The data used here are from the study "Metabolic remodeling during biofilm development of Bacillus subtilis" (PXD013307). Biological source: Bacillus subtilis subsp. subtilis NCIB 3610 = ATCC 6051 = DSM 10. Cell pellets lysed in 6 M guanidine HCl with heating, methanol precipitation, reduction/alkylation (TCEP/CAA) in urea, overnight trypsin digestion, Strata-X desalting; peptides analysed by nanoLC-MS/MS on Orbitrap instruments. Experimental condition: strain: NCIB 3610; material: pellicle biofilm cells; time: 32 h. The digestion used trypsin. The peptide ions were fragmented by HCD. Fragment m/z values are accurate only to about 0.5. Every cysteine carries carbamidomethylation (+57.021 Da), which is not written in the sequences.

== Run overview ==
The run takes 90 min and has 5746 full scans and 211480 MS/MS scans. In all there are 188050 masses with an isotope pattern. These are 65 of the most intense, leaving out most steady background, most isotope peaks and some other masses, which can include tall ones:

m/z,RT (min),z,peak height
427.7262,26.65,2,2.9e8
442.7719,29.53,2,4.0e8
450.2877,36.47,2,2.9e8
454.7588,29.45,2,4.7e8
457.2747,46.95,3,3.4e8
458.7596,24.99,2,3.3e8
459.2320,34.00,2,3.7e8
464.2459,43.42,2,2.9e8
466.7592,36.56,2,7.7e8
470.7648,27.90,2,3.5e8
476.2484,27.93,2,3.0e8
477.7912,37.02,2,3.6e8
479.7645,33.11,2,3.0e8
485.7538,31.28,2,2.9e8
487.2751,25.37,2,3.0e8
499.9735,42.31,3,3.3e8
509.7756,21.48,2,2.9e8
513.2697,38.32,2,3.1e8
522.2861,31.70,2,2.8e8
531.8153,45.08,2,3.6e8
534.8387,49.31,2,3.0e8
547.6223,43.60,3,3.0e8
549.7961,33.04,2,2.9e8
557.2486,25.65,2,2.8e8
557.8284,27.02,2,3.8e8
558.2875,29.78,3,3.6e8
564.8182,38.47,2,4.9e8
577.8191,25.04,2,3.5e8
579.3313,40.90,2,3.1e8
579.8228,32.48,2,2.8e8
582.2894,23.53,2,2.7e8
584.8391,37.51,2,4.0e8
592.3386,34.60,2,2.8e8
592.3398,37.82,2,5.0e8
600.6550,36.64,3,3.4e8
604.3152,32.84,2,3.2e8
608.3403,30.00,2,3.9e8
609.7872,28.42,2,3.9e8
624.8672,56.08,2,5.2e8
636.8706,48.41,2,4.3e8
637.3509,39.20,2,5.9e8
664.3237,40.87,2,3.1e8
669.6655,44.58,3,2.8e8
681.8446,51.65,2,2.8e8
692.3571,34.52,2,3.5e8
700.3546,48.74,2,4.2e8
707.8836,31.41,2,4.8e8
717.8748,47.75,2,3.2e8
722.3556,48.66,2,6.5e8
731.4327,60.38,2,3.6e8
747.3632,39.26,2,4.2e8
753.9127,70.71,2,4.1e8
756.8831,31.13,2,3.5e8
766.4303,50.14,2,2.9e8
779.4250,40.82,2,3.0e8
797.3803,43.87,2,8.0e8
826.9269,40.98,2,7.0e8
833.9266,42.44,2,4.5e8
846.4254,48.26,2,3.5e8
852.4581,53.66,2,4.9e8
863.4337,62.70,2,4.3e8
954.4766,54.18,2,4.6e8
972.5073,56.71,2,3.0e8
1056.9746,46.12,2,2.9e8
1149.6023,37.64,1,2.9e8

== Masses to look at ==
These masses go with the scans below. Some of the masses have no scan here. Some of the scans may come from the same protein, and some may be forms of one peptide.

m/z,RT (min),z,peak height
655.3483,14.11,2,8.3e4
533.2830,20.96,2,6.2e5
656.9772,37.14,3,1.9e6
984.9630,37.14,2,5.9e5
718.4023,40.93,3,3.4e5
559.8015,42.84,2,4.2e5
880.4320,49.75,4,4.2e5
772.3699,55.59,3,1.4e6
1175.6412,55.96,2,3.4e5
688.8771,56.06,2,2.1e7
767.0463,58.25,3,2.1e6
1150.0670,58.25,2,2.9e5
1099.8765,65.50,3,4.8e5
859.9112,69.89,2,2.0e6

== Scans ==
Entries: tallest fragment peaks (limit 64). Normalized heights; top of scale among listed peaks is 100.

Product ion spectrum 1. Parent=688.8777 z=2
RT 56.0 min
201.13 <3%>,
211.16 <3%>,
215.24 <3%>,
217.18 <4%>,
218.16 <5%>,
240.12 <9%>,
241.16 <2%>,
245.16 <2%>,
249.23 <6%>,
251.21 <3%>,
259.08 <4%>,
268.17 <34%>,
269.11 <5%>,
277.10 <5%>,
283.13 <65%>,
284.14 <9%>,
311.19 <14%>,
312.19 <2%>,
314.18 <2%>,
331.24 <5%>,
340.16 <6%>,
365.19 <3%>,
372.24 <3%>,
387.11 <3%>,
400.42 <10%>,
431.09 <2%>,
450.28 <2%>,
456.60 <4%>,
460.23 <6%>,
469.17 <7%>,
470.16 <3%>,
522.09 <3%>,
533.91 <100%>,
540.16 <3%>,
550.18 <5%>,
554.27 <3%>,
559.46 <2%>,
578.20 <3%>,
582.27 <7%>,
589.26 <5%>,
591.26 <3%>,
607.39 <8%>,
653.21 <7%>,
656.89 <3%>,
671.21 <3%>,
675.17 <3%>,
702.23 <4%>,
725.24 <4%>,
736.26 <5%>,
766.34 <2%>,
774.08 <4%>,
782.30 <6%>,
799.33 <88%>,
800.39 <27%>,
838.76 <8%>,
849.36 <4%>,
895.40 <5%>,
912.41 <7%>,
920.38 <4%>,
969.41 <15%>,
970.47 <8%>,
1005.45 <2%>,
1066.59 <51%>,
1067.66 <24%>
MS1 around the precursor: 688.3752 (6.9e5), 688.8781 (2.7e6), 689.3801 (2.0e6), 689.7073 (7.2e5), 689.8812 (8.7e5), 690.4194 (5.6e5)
ID: YFPGLPLEELAK, firm
Peak assignments:
218.16	y2
331.24	y3
460.23	y4
589.26	y5
702.23	y6
799.33	y7
400.42	y7(2+)
912.41	y8
969.41	y9
1066.59	y10
533.91	y10(2+)
311.19	b2
578.20	b5
675.17	b6
201.13	y2-NH3
314.18	y3-NH3
895.40	y8-NH3
283.13	a2
550.18	a5
800.39	y7 M+1
970.47	y9 M+1
1067.66	y10 M+1

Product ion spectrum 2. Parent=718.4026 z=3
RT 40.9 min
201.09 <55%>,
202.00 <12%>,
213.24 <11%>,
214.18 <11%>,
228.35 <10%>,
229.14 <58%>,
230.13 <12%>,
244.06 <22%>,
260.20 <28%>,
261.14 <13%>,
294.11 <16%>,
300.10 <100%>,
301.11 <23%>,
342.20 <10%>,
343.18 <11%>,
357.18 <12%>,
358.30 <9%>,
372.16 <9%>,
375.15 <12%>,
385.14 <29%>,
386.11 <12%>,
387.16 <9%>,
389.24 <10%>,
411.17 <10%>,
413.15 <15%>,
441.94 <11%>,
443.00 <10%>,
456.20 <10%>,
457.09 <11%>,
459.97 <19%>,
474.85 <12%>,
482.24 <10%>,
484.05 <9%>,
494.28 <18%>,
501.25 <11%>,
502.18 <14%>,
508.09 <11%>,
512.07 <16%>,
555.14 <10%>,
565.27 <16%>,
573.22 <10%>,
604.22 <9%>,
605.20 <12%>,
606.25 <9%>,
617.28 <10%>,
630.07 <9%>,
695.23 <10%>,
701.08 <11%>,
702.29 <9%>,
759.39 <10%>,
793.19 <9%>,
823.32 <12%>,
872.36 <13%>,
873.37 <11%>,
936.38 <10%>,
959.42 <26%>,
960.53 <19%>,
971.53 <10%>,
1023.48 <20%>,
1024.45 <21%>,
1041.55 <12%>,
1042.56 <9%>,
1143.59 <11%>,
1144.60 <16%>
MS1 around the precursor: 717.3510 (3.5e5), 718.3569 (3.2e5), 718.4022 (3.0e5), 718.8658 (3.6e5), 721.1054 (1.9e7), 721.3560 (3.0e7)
ID: no reliable match

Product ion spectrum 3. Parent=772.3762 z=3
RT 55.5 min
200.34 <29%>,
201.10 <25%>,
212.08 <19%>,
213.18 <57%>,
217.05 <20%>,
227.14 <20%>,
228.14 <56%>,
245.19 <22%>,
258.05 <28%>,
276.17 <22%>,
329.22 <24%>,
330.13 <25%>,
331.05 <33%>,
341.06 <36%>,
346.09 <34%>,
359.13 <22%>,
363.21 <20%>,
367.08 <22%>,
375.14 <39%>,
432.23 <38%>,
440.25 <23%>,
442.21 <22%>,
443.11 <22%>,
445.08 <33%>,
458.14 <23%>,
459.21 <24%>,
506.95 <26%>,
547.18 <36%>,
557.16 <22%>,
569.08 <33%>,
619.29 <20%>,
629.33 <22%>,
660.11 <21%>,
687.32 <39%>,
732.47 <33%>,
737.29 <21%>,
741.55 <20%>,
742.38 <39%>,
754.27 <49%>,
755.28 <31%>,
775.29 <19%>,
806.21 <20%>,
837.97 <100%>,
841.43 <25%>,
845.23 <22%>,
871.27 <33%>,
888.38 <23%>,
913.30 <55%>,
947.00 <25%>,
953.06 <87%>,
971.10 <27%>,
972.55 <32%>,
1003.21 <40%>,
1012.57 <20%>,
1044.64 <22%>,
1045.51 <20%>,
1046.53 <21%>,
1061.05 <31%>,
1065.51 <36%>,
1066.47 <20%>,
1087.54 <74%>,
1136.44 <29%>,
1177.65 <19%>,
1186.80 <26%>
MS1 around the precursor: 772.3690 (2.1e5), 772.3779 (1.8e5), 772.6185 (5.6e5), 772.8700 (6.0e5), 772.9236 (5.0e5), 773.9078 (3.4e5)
ID: NLFSLEEM[+15.9949]QAAGYIYHSIGR, firm
Peak assignments:
432.23	y4
732.47	y6
1065.51	y9
1136.44	y10
569.08	y10(2+)
806.21	y14(2+)
871.27	y15(2+)
971.10	y17(2+)
1044.64	y18(2+)
228.14	b2
375.14	b3
687.32	b6-NH3
1066.47	y9 M+1

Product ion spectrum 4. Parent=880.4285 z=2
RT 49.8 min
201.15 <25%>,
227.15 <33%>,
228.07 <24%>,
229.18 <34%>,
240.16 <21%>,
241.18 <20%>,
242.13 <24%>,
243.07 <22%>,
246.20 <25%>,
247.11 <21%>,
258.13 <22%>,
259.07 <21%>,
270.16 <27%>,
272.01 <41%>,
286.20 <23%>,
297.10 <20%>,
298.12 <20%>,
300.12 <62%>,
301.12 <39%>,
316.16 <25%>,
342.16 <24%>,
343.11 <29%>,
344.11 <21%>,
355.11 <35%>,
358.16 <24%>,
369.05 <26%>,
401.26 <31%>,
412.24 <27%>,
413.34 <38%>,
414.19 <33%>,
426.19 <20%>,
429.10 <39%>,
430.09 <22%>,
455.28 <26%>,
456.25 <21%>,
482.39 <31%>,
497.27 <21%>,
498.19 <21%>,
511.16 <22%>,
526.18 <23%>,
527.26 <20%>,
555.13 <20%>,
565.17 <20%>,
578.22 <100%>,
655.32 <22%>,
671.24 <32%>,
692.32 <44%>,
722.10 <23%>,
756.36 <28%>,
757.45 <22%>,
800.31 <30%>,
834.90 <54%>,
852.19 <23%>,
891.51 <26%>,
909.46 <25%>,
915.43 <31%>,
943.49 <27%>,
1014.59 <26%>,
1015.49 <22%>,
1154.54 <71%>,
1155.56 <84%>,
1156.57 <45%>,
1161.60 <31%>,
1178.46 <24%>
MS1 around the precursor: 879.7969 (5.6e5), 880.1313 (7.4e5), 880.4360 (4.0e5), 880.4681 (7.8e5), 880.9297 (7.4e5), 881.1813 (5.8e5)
ID: not identified

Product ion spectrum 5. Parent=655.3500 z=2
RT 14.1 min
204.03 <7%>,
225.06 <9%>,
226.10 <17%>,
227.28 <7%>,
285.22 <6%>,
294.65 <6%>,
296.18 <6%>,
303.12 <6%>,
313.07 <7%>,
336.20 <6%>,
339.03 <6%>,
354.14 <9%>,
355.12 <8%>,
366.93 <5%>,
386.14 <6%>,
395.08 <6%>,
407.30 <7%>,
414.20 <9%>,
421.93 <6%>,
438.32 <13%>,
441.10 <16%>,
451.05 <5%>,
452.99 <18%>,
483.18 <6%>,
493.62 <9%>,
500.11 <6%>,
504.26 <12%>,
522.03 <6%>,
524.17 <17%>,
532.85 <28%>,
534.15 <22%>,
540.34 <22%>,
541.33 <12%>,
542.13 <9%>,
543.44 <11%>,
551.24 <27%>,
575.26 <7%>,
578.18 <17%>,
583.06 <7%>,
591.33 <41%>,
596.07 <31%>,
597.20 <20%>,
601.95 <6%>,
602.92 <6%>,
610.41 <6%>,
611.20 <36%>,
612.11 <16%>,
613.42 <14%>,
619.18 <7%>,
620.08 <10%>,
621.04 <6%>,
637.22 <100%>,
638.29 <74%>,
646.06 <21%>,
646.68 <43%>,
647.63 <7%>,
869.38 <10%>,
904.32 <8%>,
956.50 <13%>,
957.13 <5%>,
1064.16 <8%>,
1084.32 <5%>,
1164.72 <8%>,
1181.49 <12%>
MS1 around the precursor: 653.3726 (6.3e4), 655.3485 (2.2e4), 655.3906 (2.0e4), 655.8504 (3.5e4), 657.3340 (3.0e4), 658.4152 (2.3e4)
ID: KPQSHEVSNGVK, firm
Peak assignments:
303.12	y3
504.26	y5
869.38	y8
956.50	y9
1181.49	y11
591.33	y11(2+)
226.10	b2
354.14	b3
441.10	b4
578.18	b5
532.85	b10(2+)
285.22	y3-H2O
336.20	b3-H2O
646.68	precursor-H2O(2+)

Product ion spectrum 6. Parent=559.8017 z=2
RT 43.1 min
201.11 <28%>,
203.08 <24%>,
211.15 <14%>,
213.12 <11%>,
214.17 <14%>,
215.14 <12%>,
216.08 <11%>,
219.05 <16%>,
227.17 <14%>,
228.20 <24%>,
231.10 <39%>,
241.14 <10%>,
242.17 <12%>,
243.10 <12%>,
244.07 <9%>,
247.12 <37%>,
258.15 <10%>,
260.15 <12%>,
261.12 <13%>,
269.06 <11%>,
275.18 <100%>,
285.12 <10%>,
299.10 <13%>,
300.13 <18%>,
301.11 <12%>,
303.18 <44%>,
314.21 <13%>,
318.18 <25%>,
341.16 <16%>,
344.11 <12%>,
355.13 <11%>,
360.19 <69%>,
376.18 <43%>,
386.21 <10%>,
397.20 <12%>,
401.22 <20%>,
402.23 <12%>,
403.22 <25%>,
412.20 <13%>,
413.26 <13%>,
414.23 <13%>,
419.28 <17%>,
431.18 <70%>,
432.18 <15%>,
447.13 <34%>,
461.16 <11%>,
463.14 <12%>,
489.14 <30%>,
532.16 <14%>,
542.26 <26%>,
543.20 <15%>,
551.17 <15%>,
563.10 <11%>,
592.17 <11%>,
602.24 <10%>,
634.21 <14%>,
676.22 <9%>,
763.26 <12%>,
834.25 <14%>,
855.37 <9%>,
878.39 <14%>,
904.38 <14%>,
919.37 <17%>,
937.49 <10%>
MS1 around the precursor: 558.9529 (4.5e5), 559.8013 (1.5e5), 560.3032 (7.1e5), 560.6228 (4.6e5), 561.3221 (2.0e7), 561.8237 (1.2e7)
ID: unassigned

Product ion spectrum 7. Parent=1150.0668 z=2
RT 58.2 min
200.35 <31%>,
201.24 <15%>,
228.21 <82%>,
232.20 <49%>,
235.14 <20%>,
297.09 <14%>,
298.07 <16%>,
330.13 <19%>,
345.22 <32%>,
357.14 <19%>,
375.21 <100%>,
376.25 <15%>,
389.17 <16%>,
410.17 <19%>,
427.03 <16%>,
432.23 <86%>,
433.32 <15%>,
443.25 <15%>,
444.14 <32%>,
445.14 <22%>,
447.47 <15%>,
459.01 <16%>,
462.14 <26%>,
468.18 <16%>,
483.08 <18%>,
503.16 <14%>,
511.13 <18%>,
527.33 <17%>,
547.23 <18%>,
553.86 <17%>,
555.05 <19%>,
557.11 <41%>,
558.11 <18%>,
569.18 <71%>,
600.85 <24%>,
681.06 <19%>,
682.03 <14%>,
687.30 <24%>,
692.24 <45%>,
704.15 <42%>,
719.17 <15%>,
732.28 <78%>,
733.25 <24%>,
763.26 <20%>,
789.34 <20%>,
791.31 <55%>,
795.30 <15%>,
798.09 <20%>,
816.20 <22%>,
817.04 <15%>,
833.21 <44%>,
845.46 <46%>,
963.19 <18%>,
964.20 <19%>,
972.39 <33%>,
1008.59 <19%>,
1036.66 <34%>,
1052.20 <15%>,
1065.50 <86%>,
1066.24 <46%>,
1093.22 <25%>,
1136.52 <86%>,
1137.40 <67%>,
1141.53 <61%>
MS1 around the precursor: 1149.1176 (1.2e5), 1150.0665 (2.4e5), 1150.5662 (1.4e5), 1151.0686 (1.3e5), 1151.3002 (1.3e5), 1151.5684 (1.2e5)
Compared with scan 3, the neutral mass is about 15.99 Da lighter. Recurring here: scan 3's b2, b3, y4, y6, y9 and y10. Shifted by that mass, divided by the ion's charge: scan 3's y17(2+) to 963.19, y18(2+) to 1036.66.
ID: NLFSLEEMQAAGYIYHSIGR, firm
Peak assignments:
232.20	y2
345.22	y3
432.23	y4
569.18	y5
732.28	y6
845.46	y7
1008.59	y8
1065.50	y9
1136.52	y10
963.19	y17(2+)
1036.66	y18(2+)
1093.22	y19(2+)
228.21	b2
375.21	b3
462.14	b4
833.21	b7
357.14	b3-H2O
444.14	b4-H2O
687.30	b6-NH3
547.23	a5
376.25	b3 M+1
433.32	y4 M+1
733.25	y6 M+1
1137.40	y10 M+1

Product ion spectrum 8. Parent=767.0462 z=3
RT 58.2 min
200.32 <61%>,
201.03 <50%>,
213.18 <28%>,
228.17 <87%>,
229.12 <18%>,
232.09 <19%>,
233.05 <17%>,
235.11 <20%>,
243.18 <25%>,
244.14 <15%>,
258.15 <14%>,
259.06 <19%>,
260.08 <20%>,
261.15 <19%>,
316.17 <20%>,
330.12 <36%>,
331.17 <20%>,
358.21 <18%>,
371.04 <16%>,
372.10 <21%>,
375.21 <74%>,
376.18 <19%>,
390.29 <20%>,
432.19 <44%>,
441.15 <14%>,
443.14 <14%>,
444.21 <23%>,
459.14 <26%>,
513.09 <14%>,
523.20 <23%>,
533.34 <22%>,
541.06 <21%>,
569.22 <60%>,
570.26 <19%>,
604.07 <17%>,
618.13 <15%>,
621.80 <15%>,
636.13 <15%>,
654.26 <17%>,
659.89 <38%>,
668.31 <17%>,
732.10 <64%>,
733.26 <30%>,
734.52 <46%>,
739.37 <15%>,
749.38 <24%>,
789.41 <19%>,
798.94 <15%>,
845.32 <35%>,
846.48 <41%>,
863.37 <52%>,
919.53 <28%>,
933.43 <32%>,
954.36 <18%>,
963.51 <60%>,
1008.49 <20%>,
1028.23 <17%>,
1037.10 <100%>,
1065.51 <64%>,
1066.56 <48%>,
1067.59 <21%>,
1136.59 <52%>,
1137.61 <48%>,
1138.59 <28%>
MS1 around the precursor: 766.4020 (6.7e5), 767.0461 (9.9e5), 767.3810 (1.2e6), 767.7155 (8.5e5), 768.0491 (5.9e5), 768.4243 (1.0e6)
Same neutral mass as scan 7, in a different charge state and at about the same time. Recurring here: that scan's b3, y2, y4, y5, y7, y8, y9 and y10.
ID: NLFSLEEMQAAGYIYHSIGR, firm
Peak assignments:
232.09	y2
432.19	y4
569.22	y5
845.32	y7
1008.49	y8
1065.51	y9
533.34	y9(2+)
1136.59	y10
668.31	y12(2+)
863.37	y15(2+)
919.53	y16(2+)
228.17	b2
375.21	b3
444.21	b4-H2O
376.18	b3 M+1
570.26	y5 M+1
1066.56	y9 M+1

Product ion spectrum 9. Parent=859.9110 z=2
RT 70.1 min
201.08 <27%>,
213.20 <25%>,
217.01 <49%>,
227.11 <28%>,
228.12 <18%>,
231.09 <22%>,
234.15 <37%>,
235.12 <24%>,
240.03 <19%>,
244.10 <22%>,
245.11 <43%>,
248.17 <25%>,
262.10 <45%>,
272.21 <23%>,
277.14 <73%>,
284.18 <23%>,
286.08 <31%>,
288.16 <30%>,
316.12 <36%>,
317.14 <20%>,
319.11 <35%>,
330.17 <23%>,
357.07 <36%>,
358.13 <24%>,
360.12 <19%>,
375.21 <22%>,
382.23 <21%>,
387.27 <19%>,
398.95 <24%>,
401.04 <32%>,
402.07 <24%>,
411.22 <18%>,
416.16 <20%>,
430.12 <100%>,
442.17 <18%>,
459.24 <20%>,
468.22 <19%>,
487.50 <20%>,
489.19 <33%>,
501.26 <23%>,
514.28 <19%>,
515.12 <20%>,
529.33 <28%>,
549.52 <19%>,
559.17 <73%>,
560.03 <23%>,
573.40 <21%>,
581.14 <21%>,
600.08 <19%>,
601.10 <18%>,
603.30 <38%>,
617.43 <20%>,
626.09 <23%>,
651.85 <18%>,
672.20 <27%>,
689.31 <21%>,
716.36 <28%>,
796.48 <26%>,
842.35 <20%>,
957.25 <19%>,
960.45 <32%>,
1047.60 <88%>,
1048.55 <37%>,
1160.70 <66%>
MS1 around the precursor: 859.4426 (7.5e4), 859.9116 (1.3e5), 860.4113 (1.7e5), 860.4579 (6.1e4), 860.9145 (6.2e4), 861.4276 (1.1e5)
ID: not identified

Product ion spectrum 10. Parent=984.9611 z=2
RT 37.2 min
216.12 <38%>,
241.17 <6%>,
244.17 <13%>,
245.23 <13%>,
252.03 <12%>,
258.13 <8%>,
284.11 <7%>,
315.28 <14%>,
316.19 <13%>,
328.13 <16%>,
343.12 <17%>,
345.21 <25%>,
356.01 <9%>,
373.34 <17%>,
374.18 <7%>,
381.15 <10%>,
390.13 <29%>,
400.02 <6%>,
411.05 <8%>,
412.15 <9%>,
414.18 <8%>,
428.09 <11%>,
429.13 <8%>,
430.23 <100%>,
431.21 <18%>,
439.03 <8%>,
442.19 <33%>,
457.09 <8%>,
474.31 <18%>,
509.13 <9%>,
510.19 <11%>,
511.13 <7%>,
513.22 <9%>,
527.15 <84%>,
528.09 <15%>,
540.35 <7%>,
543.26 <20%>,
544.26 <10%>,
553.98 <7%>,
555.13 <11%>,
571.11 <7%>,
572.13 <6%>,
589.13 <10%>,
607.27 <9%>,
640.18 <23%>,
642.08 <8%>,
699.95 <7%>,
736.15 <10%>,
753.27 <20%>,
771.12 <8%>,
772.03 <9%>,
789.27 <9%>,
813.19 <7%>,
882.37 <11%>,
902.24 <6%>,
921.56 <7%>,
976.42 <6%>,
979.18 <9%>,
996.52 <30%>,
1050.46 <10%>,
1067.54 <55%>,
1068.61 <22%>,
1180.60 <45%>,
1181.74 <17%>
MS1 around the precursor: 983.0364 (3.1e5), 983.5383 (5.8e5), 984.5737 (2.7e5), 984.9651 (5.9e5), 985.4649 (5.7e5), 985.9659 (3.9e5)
ID: TNEEDEALANELIHNEK, firm
Peak assignments:
390.13	y3
527.15	y4
640.18	y5
753.27	y6
882.37	y7
996.52	y8
1067.54	y9
1180.60	y10
813.19	y14(2+)
216.12	b2
345.21	b3
474.31	b4
589.13	b5
789.27	b7
902.24	b8
258.13	y2-H2O
509.13	y4-H2O
510.19	y4-NH3
1050.46	y9-NH3
328.13	b3-NH3
457.09	b4-NH3
571.11	b5-H2O
771.12	b7-H2O
528.09	y4 M+1
1068.61	y9 M+1
1181.74	y10 M+1

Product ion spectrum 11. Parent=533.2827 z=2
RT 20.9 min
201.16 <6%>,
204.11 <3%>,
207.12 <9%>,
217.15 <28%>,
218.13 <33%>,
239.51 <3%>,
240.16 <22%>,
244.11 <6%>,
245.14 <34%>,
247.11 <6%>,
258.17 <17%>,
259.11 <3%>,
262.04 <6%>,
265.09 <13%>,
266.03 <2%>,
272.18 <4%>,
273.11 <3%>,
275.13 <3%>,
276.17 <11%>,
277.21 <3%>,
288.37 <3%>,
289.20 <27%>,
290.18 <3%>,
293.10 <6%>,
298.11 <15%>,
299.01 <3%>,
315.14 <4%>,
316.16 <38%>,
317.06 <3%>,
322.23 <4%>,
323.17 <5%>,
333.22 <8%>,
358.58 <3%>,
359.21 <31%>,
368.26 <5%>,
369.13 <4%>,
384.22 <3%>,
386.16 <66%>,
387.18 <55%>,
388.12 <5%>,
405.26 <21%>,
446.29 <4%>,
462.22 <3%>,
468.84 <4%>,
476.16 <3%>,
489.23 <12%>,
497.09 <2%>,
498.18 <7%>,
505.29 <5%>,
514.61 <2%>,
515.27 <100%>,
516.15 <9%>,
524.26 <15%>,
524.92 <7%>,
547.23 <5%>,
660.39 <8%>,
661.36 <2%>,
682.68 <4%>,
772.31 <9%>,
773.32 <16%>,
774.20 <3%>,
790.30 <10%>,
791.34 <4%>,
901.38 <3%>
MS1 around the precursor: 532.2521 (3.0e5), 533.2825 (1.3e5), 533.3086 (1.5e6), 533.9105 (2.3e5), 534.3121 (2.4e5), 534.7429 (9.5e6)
ID: EYIIRDEK, good
Peak assignments:
276.17	y2
547.23	y4
660.39	y5
293.10	b2
790.30	b6
258.17	y2-H2O
275.13	b2-H2O
772.31	b6-H2O
901.38	b7-H2O
265.09	a2
773.32	y6 or b6-NH3
524.26	precursor-H2O(2+)
661.36	y5 M+1
791.34	b6 M+1

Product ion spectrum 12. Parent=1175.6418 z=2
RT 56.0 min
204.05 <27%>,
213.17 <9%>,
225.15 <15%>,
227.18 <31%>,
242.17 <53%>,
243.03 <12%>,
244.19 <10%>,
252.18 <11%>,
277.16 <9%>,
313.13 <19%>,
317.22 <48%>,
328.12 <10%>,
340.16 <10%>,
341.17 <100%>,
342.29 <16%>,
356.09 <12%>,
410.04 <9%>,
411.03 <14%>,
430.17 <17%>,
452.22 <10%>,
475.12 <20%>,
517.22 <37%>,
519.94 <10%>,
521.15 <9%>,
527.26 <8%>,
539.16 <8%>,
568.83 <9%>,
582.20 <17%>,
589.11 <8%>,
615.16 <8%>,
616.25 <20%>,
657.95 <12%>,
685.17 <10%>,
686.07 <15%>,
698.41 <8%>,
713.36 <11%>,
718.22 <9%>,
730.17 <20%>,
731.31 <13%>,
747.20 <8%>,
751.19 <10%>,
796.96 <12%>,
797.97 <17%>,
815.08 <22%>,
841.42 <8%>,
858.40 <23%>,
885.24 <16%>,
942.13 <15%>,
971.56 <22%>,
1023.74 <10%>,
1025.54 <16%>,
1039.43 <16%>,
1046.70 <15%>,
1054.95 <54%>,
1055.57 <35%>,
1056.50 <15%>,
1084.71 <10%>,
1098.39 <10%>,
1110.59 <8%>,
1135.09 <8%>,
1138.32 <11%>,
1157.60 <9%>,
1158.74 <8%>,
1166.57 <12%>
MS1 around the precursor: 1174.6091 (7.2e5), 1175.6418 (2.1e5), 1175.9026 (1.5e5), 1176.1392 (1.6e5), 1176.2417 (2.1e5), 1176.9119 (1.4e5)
ID: LQPENPTM[+15.9949]EPIILQNVSILGK, firm
Peak assignments:
204.05	y2
317.22	y3
430.17	y4
517.22	y5
616.25	y6
858.40	y8
971.56	y9
1084.71	y10
942.13	y17(2+)
1054.95	y19(2+)
242.17	b2
582.20	b5
713.36	y7-NH3
841.42	y8-NH3
1039.43	b9-NH3
1166.57	precursor-H2O(2+)

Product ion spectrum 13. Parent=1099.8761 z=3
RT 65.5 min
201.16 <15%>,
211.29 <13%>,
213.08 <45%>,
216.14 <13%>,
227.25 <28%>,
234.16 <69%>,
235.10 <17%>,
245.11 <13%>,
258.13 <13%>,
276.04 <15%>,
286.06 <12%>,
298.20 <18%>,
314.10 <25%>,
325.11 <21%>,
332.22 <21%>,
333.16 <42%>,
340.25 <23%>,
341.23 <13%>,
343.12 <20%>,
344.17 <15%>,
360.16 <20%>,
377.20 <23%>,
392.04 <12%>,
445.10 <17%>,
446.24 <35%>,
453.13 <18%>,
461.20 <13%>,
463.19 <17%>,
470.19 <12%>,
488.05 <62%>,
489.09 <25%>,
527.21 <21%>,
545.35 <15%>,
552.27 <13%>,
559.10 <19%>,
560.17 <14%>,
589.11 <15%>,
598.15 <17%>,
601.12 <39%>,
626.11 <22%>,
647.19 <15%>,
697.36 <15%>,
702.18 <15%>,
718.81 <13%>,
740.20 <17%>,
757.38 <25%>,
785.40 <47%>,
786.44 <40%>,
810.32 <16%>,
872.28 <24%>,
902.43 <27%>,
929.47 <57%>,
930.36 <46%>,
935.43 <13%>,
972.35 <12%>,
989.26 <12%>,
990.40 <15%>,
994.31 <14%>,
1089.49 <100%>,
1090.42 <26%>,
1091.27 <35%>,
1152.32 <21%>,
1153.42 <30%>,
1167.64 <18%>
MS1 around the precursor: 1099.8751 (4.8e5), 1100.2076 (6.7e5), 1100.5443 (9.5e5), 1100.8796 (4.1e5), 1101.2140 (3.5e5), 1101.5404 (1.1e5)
ID: EVNPSPYMAYLETPDFQIICGSPELLVSK, good
Peak assignments:
234.16	y2
333.16	y3
446.24	y4
785.40	y7
929.47	y9
1089.49	y10
545.35	y10(2+)
902.43	y16(2+)
343.12	b3
527.21	b5
325.11	b3-H2O
972.35	b9-NH3
201.16	a2
1090.42	y10 M+1

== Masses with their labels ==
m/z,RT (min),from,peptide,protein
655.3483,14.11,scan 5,KPQSHEVSNGVK,iolB
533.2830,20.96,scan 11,EYIIRDEK,-
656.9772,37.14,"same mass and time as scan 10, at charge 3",TNEEDEALANELIHNEK,pabB
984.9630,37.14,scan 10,TNEEDEALANELIHNEK,pabB
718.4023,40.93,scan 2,unknown,-
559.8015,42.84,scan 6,unknown,-
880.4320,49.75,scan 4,unknown,-
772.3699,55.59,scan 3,NLFSLEEM[+15.9949]QAAGYIYHSIGR,tuaD
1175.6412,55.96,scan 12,LQPENPTM[+15.9949]EPIILQNVSILGK,lexA
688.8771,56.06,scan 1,YFPGLPLEELAK,tuaD
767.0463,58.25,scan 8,NLFSLEEMQAAGYIYHSIGR,tuaD
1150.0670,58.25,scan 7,NLFSLEEMQAAGYIYHSIGR,tuaD
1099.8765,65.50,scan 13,EVNPSPYMAYLETPDFQIICGSPELLVSK,pabB
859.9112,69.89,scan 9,unknown,-

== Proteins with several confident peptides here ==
- Scans 1, 3, 7 and 8: 2 peptides of UDP-glucose 6-dehydrogenase TuaD (tuaD, O32271). These scans cover residues 412-431 and 443-454 of its 461 residues.
- Scans 10 and 13: 2 peptides of Aminodeoxychorismate synthase component 1 (pabB, P28820). These scans cover residues 244-272 and 291-307 of its 470 residues.